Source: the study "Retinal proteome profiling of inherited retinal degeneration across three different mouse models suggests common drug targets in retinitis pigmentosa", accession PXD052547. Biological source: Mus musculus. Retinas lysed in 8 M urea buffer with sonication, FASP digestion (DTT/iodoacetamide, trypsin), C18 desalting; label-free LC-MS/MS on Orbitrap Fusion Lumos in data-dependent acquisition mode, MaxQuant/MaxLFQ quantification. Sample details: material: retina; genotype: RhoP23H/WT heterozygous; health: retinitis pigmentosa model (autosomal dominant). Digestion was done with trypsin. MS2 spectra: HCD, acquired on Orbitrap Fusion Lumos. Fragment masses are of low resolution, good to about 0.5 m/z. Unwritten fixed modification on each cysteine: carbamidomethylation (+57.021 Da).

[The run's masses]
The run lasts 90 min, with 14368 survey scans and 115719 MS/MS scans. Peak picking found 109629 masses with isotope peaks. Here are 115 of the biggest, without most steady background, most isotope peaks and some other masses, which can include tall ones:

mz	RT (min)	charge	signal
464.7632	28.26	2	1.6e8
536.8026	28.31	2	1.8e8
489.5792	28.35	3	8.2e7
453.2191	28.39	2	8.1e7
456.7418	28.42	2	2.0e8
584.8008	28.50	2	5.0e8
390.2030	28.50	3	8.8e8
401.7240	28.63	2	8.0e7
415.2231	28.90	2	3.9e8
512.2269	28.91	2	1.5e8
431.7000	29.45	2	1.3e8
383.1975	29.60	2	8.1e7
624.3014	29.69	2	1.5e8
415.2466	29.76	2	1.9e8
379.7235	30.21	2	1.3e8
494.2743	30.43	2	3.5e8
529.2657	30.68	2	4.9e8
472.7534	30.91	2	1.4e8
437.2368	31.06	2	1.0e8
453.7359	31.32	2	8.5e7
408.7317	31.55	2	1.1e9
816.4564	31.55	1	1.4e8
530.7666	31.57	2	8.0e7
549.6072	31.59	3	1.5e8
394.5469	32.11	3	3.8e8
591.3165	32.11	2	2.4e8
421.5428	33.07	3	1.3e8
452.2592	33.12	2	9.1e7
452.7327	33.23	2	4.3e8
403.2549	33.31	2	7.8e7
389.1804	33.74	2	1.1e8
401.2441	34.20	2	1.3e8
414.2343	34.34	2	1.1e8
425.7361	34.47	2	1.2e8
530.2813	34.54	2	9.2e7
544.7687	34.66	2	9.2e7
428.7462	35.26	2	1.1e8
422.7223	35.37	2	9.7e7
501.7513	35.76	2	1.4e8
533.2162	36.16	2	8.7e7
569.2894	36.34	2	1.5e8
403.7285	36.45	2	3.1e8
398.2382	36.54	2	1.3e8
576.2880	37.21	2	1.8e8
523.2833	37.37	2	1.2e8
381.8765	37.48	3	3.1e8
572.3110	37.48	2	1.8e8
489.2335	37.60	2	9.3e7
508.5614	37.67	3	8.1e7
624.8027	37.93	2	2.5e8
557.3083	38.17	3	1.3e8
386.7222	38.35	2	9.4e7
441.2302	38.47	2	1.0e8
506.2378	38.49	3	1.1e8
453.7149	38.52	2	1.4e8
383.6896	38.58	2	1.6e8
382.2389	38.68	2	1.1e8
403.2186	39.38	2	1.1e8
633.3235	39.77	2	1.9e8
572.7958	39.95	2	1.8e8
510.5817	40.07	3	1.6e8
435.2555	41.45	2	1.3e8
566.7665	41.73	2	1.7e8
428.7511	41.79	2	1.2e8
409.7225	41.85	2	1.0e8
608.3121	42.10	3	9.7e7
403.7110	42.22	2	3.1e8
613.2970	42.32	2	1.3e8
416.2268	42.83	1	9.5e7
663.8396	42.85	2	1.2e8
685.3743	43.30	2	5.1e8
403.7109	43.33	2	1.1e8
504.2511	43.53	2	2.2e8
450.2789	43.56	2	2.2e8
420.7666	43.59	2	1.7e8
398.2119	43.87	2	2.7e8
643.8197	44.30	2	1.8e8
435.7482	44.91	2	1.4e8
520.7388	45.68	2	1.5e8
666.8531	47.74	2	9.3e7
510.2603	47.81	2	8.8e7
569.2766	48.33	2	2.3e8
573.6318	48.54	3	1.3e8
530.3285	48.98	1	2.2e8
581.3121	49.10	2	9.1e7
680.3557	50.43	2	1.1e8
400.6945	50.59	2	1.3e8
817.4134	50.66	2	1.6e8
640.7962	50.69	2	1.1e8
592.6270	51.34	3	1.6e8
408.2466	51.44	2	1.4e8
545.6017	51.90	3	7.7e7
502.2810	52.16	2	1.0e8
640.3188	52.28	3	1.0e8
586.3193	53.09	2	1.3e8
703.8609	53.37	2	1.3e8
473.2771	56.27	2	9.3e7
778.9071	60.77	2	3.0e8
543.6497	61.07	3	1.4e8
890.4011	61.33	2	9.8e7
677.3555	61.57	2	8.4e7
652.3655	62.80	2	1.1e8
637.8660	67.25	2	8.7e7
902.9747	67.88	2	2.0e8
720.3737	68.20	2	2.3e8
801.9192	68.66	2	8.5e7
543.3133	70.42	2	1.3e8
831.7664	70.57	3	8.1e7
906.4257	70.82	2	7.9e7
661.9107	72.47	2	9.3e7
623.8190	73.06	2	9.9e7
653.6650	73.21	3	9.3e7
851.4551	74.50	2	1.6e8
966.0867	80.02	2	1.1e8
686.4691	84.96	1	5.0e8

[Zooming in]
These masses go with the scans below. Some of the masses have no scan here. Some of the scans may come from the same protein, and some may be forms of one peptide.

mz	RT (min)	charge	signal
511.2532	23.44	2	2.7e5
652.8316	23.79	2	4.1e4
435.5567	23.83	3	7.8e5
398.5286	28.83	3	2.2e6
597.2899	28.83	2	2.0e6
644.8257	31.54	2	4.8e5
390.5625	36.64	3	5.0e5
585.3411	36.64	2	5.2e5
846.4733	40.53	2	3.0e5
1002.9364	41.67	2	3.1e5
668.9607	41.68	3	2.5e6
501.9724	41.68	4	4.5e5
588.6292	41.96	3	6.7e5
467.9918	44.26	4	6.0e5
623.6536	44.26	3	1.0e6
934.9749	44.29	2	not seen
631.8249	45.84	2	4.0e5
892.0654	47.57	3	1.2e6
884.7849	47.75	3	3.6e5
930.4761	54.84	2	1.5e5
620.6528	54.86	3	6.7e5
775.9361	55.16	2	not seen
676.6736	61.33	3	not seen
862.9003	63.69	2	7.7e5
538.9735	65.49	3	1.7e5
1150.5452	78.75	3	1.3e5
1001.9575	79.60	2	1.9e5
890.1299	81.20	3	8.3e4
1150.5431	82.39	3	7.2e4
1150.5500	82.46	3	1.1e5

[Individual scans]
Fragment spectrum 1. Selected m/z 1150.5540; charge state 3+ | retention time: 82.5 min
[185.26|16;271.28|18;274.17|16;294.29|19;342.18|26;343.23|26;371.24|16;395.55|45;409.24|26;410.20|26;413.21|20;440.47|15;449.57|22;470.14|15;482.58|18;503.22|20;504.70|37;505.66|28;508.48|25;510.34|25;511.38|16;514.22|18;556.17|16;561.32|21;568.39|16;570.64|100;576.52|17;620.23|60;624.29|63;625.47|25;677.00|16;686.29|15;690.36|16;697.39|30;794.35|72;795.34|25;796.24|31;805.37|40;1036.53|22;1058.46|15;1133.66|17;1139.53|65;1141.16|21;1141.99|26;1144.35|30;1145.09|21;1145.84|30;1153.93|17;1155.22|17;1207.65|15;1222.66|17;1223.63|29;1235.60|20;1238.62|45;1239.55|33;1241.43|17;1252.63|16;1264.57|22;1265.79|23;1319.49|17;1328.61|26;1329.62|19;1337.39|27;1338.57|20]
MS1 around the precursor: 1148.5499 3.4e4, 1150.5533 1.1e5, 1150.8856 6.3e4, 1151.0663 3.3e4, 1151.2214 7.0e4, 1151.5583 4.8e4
What each peak is:
  271.28 b2
  294.29 y2
  342.18 b3
  395.55 y3
  510.34 y4
  568.39 b5
  570.64 b10²⁺
  620.23 b11²⁺
  624.29 y5
  625.47 y5+i
  697.39 b6
  794.35 y7
  795.34 y7+i
  796.24 b7
  1036.53 y9
  1139.53 b10
  1207.65 b21²⁺
  1222.66 y11
  1238.62 b11
  1239.55 b11+i
  1264.57 b22²⁺
  1328.61 b23²⁺
  1337.39 y12
  1338.57 y12+i
Assignment: NRAPEEVTELVLDNCLCVN[+0.9840]GEIEGLNDTFK
Chance of being right: 0.45
Runners-up: NRAPEEVTELVLDNCLCVNGEIEGLNDTFK with an M+1 precursor (0.35); another sequence or form (0.20)

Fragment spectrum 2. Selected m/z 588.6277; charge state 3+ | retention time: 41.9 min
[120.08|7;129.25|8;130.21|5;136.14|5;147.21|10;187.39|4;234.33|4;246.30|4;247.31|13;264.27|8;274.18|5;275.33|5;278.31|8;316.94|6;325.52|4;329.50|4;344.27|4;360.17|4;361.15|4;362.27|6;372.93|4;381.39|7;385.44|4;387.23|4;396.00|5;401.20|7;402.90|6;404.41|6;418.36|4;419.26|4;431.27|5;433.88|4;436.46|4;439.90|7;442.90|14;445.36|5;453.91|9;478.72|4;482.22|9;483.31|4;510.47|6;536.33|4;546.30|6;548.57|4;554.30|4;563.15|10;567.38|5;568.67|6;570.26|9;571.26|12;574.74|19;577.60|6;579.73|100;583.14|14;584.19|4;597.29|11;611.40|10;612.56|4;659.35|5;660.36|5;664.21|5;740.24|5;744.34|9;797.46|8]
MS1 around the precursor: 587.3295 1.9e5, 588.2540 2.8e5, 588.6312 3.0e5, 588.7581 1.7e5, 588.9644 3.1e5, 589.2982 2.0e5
What each peak is:
  120.08 immonium F
  147.21 y1
  234.33 y2
  381.39 y3
  453.91 b8²⁺
  597.29 y5
  744.34 y6
Assignment: K[+43.0058]KHPDASVNFSEFSK
Chance of being right: 0.85
Runners-up: KK[+43.0058]HPDASVNFSEFSK (0.05)

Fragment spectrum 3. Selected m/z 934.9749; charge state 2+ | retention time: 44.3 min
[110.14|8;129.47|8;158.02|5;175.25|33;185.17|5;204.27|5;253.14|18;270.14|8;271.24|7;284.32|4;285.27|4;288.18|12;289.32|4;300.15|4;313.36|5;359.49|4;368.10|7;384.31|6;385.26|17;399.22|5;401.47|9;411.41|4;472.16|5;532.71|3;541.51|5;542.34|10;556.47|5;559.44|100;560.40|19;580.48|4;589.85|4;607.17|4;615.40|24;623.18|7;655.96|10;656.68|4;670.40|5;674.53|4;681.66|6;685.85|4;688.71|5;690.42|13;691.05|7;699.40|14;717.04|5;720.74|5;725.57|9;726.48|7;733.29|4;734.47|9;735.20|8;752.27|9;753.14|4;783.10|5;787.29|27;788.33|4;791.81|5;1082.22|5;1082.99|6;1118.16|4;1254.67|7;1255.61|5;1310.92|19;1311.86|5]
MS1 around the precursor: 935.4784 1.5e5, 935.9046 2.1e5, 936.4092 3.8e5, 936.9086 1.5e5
What each peak is:
  110.14 immonium H
  175.25 y1
  253.14 b2-NH3
  270.14 b2
  288.18 y2
  368.10 b3-NH3
  384.31 y3-NH3
  385.26 b3
  401.47 y3
  541.51 y5-H2O
  542.34 y5-NH3
  559.44 y5
  560.40 y5+i
  615.40 b5
  655.96 b11²⁺
  674.53 y6
  699.40 b12²⁺
  734.47 b6-H2O
  735.20 b6-NH3 or b13²⁺
  752.27 b6
  753.14 b6+i
  787.29 y7
  788.33 y7+i
  1254.67 y11
  1255.61 y11+i
  1310.92 b11
  1311.86 b11+i
Assignment: LRDTEHSQDLDSALLR
Chance of being right: 0.99

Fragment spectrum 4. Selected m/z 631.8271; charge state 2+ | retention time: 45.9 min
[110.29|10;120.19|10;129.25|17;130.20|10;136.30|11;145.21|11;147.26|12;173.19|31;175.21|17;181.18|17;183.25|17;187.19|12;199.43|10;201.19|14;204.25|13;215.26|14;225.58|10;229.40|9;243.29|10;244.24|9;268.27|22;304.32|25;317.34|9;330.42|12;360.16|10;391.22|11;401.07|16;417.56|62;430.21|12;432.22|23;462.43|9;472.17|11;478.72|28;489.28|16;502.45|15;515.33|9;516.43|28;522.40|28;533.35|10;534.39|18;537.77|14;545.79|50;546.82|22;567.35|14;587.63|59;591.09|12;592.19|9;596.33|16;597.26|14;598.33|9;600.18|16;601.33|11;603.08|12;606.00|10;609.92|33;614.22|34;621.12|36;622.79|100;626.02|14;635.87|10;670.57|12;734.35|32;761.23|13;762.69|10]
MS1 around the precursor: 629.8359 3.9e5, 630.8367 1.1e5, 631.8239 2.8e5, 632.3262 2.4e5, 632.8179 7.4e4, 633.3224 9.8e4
What each peak is:
  145.21 a2
  173.19 b2
  175.21 y1
  268.27 b3-H2O
  304.32 y2
  417.56 y3
  516.43 y4
  545.79 y9²⁺
  587.63 y5
  622.79 parent-H2O²⁺
  734.35 y6
Assignment: ATLDQM[+15.9949]AVLER
Chance of being right: 0.99

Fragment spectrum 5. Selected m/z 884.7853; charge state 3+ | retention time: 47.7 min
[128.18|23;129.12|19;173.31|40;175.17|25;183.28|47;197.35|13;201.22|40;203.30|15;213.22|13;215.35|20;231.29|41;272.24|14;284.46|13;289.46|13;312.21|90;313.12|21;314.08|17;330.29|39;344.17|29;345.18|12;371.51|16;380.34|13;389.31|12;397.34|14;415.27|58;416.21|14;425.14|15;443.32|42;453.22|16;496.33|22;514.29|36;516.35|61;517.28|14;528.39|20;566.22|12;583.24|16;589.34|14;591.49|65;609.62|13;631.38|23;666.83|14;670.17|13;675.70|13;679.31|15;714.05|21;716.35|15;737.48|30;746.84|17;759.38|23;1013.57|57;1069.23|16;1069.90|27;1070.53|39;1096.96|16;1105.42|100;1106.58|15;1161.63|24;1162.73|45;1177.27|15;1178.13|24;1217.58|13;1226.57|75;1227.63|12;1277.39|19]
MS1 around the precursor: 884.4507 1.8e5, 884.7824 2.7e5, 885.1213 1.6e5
What each peak is:
  173.31 a2
  175.17 y1
  201.22 b2
  312.21 b3-H2O
  330.29 b3
  380.34 y6²⁺
  415.27 a4
  443.32 b4
  496.33 b5-H2O
  514.29 b5
  516.35 y4
  517.28 y4+i
  631.38 y5
  666.83 y11²⁺
  714.05 y18³⁺
  737.48 y19³⁺
  759.38 y6
  1013.57 y17²⁺
  1069.23 b19²⁺
  1105.42 y19²⁺
  1217.58 y10
  1226.57 y21²⁺
  1277.39 y22²⁺
Assignment: VTELALSVEHLQN[+0.9840]QNSEKDQVNR
Chance of being right: 0.80
Runners-up: VTELALSVEHLQNQN[+0.9840]SEKDQVNR (0.05); another sequence or form (0.15)

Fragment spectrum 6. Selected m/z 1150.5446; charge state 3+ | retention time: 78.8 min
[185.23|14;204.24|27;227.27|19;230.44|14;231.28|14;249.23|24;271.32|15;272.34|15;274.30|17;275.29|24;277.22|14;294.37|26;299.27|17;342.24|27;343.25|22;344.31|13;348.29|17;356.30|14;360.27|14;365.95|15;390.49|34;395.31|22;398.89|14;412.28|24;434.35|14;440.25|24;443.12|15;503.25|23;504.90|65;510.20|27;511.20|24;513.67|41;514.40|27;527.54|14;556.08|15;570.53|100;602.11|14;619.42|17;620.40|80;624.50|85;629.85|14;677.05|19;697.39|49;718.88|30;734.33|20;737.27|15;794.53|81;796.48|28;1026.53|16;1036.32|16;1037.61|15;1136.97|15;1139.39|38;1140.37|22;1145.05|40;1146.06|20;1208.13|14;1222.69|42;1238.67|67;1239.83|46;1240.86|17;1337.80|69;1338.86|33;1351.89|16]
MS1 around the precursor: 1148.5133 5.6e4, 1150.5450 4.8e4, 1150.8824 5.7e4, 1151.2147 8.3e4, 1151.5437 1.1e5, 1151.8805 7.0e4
What each peak is:
  271.32 b2
  277.22 y2-NH3
  294.37 y2
  342.24 b3
  395.31 y3
  398.89 b7²⁺
  510.20 y4
  513.67 b9²⁺
  570.53 b10²⁺
  624.50 y5
  697.39 b6
  718.88 y13²⁺
  794.53 y7
  796.48 b7
  1026.53 b9
  1222.69 y11
  1238.67 b11
  1239.83 b11+i
  1337.80 y12
  1338.86 y12+i
  1351.89 b12
Assignment: NRAPEEVTELVLDNCLCVN[+0.9840]GEIEGLNDTFK
Chance of being right: 0.95

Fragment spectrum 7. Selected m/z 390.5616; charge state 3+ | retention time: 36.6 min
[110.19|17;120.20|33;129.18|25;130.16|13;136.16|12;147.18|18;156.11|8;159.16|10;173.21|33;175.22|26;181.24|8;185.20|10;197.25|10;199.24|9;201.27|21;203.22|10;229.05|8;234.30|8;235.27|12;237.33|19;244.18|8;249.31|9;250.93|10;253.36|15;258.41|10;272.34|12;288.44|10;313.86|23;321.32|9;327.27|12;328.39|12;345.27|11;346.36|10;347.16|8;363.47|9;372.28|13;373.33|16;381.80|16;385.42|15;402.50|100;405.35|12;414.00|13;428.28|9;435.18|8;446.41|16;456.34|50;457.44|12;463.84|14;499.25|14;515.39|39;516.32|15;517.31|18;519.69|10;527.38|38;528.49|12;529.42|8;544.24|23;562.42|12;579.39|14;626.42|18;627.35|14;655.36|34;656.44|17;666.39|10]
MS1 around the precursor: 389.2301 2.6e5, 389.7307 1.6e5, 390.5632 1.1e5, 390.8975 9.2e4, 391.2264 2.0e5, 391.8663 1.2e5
What each peak is:
  173.21 y3²⁺
  175.22 y1
  258.41 y5²⁺
  327.27 b3
  345.27 y3
  402.50 y4
  456.34 b4
  457.44 b4+i
  515.39 y5
  516.32 y5+i
  527.38 b5
  528.49 b5+i
  655.36 b6
  656.44 b6+i
Assignment: RVAEAQLGGLR
Chance of being right: 0.99

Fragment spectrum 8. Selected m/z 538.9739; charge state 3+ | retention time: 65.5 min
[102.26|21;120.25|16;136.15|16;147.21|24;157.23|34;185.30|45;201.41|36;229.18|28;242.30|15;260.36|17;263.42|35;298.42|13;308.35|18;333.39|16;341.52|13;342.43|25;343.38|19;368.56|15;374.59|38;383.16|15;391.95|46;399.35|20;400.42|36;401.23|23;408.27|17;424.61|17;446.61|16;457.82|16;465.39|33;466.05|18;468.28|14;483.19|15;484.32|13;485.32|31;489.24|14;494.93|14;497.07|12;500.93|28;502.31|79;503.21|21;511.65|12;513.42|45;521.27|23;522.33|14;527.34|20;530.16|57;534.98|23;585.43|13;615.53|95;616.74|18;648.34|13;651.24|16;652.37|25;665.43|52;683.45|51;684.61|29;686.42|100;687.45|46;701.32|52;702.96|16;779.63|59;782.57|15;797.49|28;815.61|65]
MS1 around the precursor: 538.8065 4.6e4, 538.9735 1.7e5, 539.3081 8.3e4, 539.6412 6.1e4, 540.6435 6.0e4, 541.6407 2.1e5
What each peak is:
  147.21 y1
  242.30 y2-H2O
  260.36 y2
  308.35 y5²⁺
  374.59 y3
  400.42 b3
  408.27 y7²⁺
  457.82 y8²⁺
  465.39 b8²⁺
  500.93 b9²⁺
  502.31 y4
  503.21 y4+i
  513.42 b4
  615.53 y5
  683.45 b6-H2O
  684.61 b6-H2O+i
  686.42 y6
  687.45 y6+i
  701.32 b6
  815.61 y7
Assignment: IK[+43.0058]DLSTVEALQNLK
Chance of being right: 0.40
Runners-up: another sequence or form (0.60)

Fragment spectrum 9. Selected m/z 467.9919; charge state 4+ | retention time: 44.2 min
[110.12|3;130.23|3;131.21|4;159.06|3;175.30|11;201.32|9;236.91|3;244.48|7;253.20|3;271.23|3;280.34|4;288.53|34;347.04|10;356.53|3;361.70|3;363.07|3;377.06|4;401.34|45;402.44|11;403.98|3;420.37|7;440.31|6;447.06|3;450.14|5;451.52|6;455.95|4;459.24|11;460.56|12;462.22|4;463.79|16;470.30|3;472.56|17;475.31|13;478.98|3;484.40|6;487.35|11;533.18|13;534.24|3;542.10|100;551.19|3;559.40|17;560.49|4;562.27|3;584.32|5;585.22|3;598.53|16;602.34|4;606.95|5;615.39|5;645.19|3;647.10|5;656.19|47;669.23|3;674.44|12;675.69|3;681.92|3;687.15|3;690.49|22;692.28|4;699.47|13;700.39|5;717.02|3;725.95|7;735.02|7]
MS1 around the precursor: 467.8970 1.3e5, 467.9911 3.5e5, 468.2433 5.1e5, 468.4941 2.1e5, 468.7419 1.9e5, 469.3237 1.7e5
The same neutral mass as scan 3, at another charge and at about the same time. Recurring here: scan 3's b5, b11²⁺, b12²⁺, y1, y2, y3 and y6.
What each peak is:
  110.12 immonium H
  175.30 y1
  201.32 y3²⁺
  288.53 y2
  401.34 y3
  402.44 y3+i
  463.79 parent-H2O⁴⁺
  472.56 y4
  475.31 b8-H2O²⁺
  542.10 b9²⁺
  559.40 y5 or y10²⁺
  598.53 b10²⁺
  615.39 b5
  656.19 b11²⁺
  674.44 y6
  690.49 b12-H2O²⁺
  699.47 b12²⁺
Assignment: LRDTEHSQDLDSALLR
Chance of being right: 0.99

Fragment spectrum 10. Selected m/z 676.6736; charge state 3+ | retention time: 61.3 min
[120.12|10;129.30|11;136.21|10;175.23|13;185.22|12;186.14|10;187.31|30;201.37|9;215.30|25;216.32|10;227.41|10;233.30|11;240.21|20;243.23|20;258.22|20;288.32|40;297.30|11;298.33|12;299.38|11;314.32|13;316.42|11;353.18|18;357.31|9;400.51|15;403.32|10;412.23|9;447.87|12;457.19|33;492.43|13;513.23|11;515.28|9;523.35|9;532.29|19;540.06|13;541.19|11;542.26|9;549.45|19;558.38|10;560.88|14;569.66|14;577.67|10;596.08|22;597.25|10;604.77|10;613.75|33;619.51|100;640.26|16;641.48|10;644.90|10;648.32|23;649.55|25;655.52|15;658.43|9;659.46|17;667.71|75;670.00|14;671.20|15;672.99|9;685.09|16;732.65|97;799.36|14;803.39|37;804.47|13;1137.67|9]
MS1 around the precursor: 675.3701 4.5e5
What each peak is:
  175.23 y1
  240.21 b2-H2O
  258.22 b2
  288.32 y2
  353.18 b3-H2O
  403.32 y3
  492.43 b9²⁺
  523.35 y9²⁺
  532.29 y4
  549.45 b10²⁺
  613.75 b11²⁺
  619.51 y5
  732.65 y6
  799.36 b7
  803.39 y7
  804.47 y7+i
Assignment: EQLDQANLANQALSEDIR
Chance of being right: 0.99

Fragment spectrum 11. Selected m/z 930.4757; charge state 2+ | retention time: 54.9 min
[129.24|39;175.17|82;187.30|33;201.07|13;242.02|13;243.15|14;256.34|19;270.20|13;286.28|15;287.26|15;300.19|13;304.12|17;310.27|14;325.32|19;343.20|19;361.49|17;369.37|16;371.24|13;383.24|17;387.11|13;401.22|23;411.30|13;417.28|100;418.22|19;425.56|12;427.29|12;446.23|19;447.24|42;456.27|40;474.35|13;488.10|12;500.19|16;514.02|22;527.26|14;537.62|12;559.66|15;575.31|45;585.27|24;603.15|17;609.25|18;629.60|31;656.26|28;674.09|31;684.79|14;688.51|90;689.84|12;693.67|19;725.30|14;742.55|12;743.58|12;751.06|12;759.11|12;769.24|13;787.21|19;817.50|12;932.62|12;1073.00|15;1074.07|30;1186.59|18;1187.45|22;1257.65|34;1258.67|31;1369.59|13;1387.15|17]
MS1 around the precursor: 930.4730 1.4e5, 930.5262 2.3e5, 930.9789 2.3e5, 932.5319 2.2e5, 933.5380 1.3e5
What each peak is:
  175.17 y1
  187.30 b2
  343.20 b4-H2O
  446.23 a5
  447.24 y4
  456.27 b5-H2O
  474.35 b5
  537.62 y9²⁺
  575.31 y5
  585.27 b6-H2O
  603.15 b6
  629.60 y11²⁺
  656.26 b7-H2O
  674.09 b7
  688.51 y6
  769.24 b8-H2O
  787.21 b8
  817.50 y7
  1186.59 y10
  1257.65 y11
  1258.67 y11+i
Assignment: GESSLEALKQELQGSQR
Chance of being right: 0.99

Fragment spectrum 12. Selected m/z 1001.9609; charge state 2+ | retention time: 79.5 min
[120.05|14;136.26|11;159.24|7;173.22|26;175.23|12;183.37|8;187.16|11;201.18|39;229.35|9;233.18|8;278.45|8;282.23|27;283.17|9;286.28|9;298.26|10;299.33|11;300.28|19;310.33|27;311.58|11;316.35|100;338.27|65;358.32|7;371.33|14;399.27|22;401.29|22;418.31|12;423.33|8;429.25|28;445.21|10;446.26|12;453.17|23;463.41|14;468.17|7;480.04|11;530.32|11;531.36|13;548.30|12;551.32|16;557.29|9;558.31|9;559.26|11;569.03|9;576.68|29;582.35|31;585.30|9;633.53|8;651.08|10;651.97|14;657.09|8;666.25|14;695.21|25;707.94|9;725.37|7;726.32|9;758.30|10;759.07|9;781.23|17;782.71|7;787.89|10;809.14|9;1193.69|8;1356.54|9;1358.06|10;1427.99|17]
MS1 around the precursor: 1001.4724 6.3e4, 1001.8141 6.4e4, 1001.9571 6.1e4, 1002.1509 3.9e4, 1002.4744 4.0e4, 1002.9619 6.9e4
What each peak is:
  120.05 immonium F
  136.26 immonium Y
  173.22 a2
  175.23 y1
  183.37 b2-H2O
  201.18 b2
  298.26 b3-H2O
  316.35 b3
  338.27 y2
  401.29 a4
  429.25 b4
  453.17 y3
  548.30 a5
  558.31 b5-H2O
  582.35 y4
  657.09 y10²⁺
  695.21 y5
  787.89 y12²⁺
Assignment: SLDLFN[+0.9840]CEITNLEDYR
Chance of being right: 0.50
Runners-up: SLDLFNCEITN[+0.9840]LEDYR (0.35); SLDLFNCEITNLEDYR with an M+1 precursor (0.10)

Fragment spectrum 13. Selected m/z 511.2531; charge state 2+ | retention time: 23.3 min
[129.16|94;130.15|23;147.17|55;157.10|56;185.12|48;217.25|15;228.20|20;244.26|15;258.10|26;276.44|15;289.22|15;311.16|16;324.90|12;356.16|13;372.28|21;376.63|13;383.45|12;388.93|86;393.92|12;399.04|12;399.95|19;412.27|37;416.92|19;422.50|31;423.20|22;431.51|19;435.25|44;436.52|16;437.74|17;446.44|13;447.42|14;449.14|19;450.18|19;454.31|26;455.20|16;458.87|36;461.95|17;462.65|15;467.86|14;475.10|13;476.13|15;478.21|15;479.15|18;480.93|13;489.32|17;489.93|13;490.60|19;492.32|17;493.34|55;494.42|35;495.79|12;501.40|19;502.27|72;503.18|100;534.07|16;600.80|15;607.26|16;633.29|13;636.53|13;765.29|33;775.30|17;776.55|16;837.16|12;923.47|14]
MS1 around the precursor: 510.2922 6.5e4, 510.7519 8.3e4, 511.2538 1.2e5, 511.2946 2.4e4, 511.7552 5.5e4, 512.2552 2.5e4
What each peak is:
  147.17 y1
  388.93 y3 or a3
  399.04 b3-H2O
  399.95 b3-NH3
  416.92 b3
  502.27 parent-H2O²⁺
  633.29 b5
  765.29 y6
Assignment: KQCSELEK
Chance of being right: 0.99

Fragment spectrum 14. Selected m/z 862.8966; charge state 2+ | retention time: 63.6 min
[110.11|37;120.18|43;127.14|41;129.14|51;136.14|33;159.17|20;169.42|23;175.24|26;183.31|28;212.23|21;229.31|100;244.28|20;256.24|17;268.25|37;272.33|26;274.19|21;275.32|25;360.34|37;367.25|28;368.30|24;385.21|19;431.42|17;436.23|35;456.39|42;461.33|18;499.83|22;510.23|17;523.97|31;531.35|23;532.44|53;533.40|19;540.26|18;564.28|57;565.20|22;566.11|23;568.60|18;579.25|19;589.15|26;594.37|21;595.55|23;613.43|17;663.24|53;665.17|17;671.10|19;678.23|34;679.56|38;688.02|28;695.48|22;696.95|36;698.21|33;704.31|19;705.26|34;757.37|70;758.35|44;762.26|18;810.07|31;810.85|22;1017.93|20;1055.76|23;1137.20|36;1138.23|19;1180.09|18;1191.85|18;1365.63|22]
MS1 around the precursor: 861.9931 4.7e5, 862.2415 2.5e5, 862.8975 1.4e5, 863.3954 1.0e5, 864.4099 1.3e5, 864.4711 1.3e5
What each peak is:
  120.18 immonium F
  136.14 immonium Y
  175.24 y1
  212.23 b2-NH3
  229.31 b2
  360.34 b3
  436.23 y3
  564.28 y4
  565.20 y4+i
  663.24 y5
  1365.63 y11
Assignment: GK[+43.0058]MSSYAFFVQTCR
Chance of being right: 0.85
Runners-up: another sequence or form (0.15)

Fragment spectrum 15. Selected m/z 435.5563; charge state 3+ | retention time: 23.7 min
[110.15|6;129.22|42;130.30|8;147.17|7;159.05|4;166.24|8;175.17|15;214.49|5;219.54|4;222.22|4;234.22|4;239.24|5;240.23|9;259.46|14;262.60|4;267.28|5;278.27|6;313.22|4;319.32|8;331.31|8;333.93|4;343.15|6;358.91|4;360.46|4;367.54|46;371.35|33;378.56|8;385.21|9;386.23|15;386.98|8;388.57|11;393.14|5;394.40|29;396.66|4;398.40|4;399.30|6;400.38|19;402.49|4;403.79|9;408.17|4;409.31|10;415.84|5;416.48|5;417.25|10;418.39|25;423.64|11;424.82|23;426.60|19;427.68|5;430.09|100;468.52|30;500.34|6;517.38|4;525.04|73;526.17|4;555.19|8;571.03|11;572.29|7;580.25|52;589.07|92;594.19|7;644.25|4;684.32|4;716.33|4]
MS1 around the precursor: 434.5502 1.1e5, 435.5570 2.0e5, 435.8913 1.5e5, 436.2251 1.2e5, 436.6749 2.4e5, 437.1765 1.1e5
What each peak is:
  129.22 b2²⁺
  166.24 y2²⁺
  175.17 y1
  240.23 b2-NH3
  259.46 y4²⁺
  331.31 y2
  367.54 y6²⁺
  423.64 b8²⁺
  424.82 y7²⁺
  468.52 y8²⁺
  517.38 y4
  525.04 y9²⁺
  572.29 b5
  589.07 y10²⁺
Assignment: KQLSDSEGERR
Chance of being right: 0.99

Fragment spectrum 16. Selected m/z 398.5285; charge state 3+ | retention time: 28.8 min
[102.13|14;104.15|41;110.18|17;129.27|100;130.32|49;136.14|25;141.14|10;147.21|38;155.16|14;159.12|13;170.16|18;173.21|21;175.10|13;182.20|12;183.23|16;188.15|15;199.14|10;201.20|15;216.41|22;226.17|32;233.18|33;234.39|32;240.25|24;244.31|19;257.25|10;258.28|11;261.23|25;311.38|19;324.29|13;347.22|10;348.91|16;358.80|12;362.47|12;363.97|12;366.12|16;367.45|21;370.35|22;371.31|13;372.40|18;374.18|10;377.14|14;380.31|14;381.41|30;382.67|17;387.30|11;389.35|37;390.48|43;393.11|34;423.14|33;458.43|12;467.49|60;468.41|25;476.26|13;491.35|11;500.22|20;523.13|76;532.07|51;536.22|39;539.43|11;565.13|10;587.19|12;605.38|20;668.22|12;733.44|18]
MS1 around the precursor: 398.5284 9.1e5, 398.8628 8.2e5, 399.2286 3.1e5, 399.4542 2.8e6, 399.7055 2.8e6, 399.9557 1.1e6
What each peak is:
  104.15 immonium M
  129.27 y1-H2O
  147.21 y1
  233.18 a2
  261.23 b2
  347.22 y3
  367.45 y6²⁺
  467.49 y8²⁺
  476.26 y4
  532.07 y9²⁺
  605.38 y5
  733.44 y6
Assignment: MEAEKEELSK
Chance of being right: 0.99

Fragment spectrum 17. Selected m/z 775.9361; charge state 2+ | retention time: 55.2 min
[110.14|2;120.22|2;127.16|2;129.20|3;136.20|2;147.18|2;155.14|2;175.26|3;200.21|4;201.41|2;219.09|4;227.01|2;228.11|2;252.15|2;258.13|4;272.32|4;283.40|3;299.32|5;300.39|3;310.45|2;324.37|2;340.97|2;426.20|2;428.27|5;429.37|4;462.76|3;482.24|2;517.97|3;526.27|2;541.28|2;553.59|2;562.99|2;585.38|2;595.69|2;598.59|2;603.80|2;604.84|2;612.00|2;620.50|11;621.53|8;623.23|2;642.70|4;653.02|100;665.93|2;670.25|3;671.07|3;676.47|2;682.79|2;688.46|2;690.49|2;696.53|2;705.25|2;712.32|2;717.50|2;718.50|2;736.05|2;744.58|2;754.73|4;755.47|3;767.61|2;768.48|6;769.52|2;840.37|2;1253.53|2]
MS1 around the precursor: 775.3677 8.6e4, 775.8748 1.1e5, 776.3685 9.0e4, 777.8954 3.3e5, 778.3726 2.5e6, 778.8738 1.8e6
What each peak is:
  175.26 y1
  299.32 b3
  428.27 b4
  541.28 b5
  620.50 b13²⁺
  670.25 y6
  768.48 b8
  769.52 b8+i
  840.37 y8
Assignment: AVQELGLGLSASLHR
Chance of being right: 0.99

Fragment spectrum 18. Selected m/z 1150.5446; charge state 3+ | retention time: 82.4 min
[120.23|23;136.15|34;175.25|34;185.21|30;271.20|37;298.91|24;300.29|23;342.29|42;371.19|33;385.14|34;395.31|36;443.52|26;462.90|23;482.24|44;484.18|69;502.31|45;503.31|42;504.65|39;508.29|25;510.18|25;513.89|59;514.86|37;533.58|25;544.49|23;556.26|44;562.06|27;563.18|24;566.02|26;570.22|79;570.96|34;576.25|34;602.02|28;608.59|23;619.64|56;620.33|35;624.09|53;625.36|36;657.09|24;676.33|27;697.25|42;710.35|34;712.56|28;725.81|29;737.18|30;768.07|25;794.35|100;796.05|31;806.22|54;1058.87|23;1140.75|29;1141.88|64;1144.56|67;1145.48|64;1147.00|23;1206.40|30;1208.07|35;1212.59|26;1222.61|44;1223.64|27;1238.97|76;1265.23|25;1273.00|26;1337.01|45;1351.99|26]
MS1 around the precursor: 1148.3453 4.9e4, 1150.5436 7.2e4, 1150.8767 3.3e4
Same precursor as scan 6, but 4 min later. The peaks in common include that scan's b9²⁺, b10²⁺, b12, y3, y4, y5, y7 and y11.
What each peak is:
  120.23 immonium F
  136.15 b2²⁺
  271.20 b2
  342.29 b3
  395.31 y3
  510.18 y4
  513.89 b9²⁺
  570.22 b10²⁺
  624.09 y5
  676.33 b12²⁺
  697.25 b6
  737.18 y6
  794.35 y7
  1144.56 parent-H2O³⁺
  1212.59 y21²⁺
  1222.61 y11
  1223.64 y11+i
  1351.99 b12
Assignment: NRAPEEVTELVLDNCLCVN[+0.9840]GEIEGLNDTFK
Chance of being right: 0.60
Runners-up: NRAPEEVTELVLDN[+0.9840]CLCVNGEIEGLNDTFK (0.25); another sequence or form (0.15)

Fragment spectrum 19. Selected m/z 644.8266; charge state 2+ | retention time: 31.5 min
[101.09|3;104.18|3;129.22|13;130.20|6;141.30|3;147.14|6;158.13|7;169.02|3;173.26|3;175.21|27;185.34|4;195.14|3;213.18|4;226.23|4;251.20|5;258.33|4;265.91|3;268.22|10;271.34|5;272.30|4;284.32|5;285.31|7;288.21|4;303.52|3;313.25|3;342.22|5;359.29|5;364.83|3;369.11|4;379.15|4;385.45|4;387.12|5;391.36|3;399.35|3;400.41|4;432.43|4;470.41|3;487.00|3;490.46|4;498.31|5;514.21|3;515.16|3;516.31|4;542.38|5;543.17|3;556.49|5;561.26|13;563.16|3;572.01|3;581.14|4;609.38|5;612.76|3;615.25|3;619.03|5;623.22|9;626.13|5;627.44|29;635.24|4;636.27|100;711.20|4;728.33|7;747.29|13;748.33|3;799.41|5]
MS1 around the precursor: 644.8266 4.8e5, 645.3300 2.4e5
What each peak is:
  101.09 a1
  104.18 immonium M
  158.13 y1-NH3
  175.21 y1
  268.22 b2-NH3
  285.31 b2
  288.21 y2
  342.22 y3-NH3
  359.29 y3
  490.46 y4
  514.21 a4
  542.38 b4
  561.26 y5
  636.27 parent-H2O²⁺
  728.33 b6
  747.29 y7
  748.33 y7+i
  799.41 b7
Assignment: QRQEGEAMALR
Chance of being right: 0.99

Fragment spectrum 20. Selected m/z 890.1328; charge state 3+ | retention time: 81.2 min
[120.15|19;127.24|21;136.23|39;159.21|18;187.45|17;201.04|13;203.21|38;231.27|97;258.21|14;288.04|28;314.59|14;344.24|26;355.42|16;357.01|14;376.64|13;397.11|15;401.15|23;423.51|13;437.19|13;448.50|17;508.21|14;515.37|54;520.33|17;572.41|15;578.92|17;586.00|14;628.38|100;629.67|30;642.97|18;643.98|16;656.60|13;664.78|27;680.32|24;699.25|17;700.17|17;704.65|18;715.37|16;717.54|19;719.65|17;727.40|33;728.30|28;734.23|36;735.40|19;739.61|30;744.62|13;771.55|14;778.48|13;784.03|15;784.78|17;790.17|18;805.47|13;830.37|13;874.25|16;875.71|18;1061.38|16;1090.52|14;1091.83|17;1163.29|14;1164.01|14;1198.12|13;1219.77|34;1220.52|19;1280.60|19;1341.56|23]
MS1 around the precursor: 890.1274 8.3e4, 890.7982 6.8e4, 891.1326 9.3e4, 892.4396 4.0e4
What each peak is:
  120.15 immonium F
  136.23 immonium Y
  203.21 a2
  231.27 b2
  258.21 y4²⁺
  288.04 y2
  344.24 b3
  401.15 y3
  515.37 y4
  628.38 y5
  664.78 b11²⁺
  699.25 b12-H2O²⁺
  727.40 y6
  734.23 b6
  735.40 b6+i
  790.17 b13²⁺
  1090.52 y9
  1163.29 y19²⁺
  1219.77 y20²⁺
Assignment: TEISFRPNDPK[+43.0058]SYEAYVLNIIR
Chance of being right: 0.90

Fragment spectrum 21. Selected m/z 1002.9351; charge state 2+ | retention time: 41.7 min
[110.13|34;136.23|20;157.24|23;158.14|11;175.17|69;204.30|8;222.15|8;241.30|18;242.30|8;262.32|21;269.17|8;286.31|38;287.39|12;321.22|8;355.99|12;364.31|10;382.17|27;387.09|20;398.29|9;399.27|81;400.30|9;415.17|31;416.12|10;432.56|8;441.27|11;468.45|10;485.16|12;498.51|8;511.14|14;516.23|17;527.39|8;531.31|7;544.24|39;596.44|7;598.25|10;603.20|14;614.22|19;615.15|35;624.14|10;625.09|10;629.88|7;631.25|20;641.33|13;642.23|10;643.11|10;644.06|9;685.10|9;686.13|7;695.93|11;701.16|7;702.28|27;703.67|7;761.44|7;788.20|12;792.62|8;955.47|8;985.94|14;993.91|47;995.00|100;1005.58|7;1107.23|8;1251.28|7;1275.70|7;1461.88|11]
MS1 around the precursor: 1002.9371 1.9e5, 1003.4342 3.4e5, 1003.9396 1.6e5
What each peak is:
  110.13 immonium H
  136.23 immonium Y
  157.24 y1-H2O
  175.17 y1
  262.32 y2
  269.17 b2-NH3
  286.31 b2
  382.17 y3-NH3
  387.09 a3
  398.29 b3-NH3
  399.27 y3
  400.30 y3+i
  415.17 b3
  416.12 b3+i
  511.14 y4-NH3
  516.23 a4
  527.39 b4-NH3
  544.24 b4
  598.25 y5-NH3
  603.20 a5
  614.22 b5-NH3
  615.15 y5
  631.25 b5
  695.93 b11²⁺
  702.28 y6
  761.44 b6-NH3
  993.91 parent-H2O²⁺
  1275.70 a10
  1461.88 y12
Assignment: REEESFNTYFSSEHSR
Chance of being right: 0.99

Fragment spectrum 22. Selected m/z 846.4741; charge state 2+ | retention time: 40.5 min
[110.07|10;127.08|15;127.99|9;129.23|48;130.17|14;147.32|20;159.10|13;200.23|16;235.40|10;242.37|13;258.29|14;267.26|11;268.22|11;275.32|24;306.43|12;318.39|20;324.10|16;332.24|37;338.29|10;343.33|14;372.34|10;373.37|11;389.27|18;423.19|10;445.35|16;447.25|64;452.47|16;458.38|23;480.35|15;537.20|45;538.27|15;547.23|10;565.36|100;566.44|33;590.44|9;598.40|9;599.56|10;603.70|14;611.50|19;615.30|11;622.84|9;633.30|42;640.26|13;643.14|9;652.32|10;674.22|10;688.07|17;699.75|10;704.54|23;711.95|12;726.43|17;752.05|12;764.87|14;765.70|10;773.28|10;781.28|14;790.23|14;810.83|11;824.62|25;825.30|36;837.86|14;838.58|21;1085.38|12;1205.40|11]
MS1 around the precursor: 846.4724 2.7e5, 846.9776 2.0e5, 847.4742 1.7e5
What each peak is:
  110.07 immonium H
  129.23 y1-H2O
  147.32 y1
  242.37 b2
  318.39 y2
  372.34 y3-NH3
  389.27 y3
  565.36 b5
  566.44 b5+i
  633.30 y12²⁺
  790.23 y15²⁺
  837.86 parent-H2O²⁺
Assignment: IKGEHPGLSIGDVAK[+43.0058]K
Chance of being right: 0.60
Runners-up: IK[+43.0058]GEHPGLSIGDVAKK (0.20); another sequence or form (0.20)

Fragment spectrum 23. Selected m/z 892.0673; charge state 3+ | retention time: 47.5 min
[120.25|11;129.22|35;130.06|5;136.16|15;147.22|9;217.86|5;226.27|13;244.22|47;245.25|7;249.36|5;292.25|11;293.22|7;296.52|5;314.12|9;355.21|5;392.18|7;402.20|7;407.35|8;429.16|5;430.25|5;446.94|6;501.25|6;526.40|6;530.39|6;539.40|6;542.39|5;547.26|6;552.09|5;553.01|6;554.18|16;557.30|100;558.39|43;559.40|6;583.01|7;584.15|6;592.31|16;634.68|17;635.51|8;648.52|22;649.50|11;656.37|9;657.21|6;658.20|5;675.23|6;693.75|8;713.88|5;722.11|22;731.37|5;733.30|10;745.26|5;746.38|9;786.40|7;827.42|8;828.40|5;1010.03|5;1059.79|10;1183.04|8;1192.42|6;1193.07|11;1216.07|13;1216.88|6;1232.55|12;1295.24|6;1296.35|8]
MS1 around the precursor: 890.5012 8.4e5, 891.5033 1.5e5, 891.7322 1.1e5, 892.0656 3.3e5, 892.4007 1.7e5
What each peak is:
  120.25 immonium F
  129.22 y1-H2O
  136.16 immonium Y
  147.22 y1
  226.27 y2-H2O
  244.22 y2
  292.25 b2
  355.21 y3-H2O
  407.35 b3
  526.40 b9²⁺
  539.40 y5-H2O
  547.26 b5-H2O
  557.30 y5
  558.39 y5+i
  648.52 b11²⁺
  656.37 y6
  722.11 b12²⁺
  746.38 y13²⁺
  786.40 b13²⁺
  827.42 y8
  828.40 y8+i
Assignment: YKDSAQKDDMIFEDCGNVPSEPK with an M+1 precursor
Chance of being right: 0.50
Runners-up: YKDSAQKDDMIFEDCGN[+0.9840]VPSEPK (0.30); YKDSAQ[+0.9840]KDDMIFEDCGNVPSEPK (0.05); another sequence or form (0.15)

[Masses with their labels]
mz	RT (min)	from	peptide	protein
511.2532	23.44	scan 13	KQCSELEK	Crocc
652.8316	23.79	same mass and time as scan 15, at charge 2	KQLSDSEGERR	Crocc
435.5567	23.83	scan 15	KQLSDSEGERR	Crocc
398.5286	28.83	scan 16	MEAEKEELSK	Crocc
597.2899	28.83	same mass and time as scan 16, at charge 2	MEAEKEELSK	Crocc
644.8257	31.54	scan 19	QRQEGEAMALR	Crocc
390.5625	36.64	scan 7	RVAEAQLGGLR	Crocc
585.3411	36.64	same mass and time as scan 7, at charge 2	RVAEAQLGGLR	Crocc
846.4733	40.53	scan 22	IKGEHPGLSIGDVAK[+43.0058]K (uncertain)	Hmgb1, if the peptide is right
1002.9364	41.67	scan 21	REEESFNTYFSSEHSR	Crocc
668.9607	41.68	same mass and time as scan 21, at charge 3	REEESFNTYFSSEHSR	Crocc
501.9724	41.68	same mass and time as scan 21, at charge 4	REEESFNTYFSSEHSR	Crocc
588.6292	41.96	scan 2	K[+43.0058]KHPDASVNFSEFSK (site uncertain)	Hmgb1
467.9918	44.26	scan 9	LRDTEHSQDLDSALLR	Crocc
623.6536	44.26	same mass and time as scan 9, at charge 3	LRDTEHSQDLDSALLR	Crocc
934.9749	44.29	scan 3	LRDTEHSQDLDSALLR	Crocc
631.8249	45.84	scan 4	ATLDQM[+15.9949]AVLER	Crocc
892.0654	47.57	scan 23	YKDSAQKDDMIFEDCGNVPSEPK with an M+1 precursor (modification uncertain)	Atp1b1
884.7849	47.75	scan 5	VTELALSVEHLQN[+0.9840]QNSEKDQVNR (site uncertain)	Crocc
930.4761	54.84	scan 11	GESSLEALKQELQGSQR	Crocc
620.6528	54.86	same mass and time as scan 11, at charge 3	GESSLEALKQELQGSQR	Crocc
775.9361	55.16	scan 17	AVQELGLGLSASLHR	Crocc
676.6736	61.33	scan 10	EQLDQANLANQALSEDIR	Crocc
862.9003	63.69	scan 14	GK[+43.0058]MSSYAFFVQTCR	Hmgb1 (or a close relative)
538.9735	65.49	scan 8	IK[+43.0058]DLSTVEALQNLK (only a guess)	Anp32e, if the peptide is right
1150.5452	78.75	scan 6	NRAPEEVTELVLDNCLCVN[+0.9840]GEIEGLNDTFK	Anp32e
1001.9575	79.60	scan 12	SLDLFN[+0.9840]CEITNLEDYR (modification uncertain)	Anp32e
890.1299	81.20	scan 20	TEISFRPNDPK[+43.0058]SYEAYVLNIIR	Atp1b1
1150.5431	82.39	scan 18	NRAPEEVTELVLDNCLCVN[+0.9840]GEIEGLNDTFK (uncertain)	Anp32e, if the peptide is right
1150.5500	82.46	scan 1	NRAPEEVTELVLDNCLCVN[+0.9840]GEIEGLNDTFK (only a guess)	Anp32e, if the peptide is right

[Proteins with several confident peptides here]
- Scans 2 and 14: 2 peptides of High mobility group protein B1 (Hmgb1, P63158). These scans cover residues 11-24 and 29-43 of its 215 residues. 1 of the peptides could also come from a close relative. Scan 22 may belong here too.
- Scans 3, 4, 5, 7, 9, 10, 11, 13, 15, 16, 17, 19 and 21: 12 peptides of Rootletin (Crocc, Q8CJ40). These scans cover residues 187-194, 208-223, 243-260, 282-297, 336-350, 401-423, 555-565, 1032-1041, 1335-1351, 1428-1438, 1590-1600 and 1814-1824 of its 2009 residues.
- Scans 6 and 12: 2 peptides of Acidic leucine-rich nuclear phosphoprotein 32 family member E (Anp32e, P97822). These scans cover residues 13-42 and 117-132 of its 260 residues. Scans 1, 8 and 18 may belong here too.
- Scans 20 and 23: 2 peptides of Sodium/potassium-transporting ATPase subunit beta-1 (Atp1b1, P14094). These scans cover residues 86-107 and 112-134 of its 304 residues.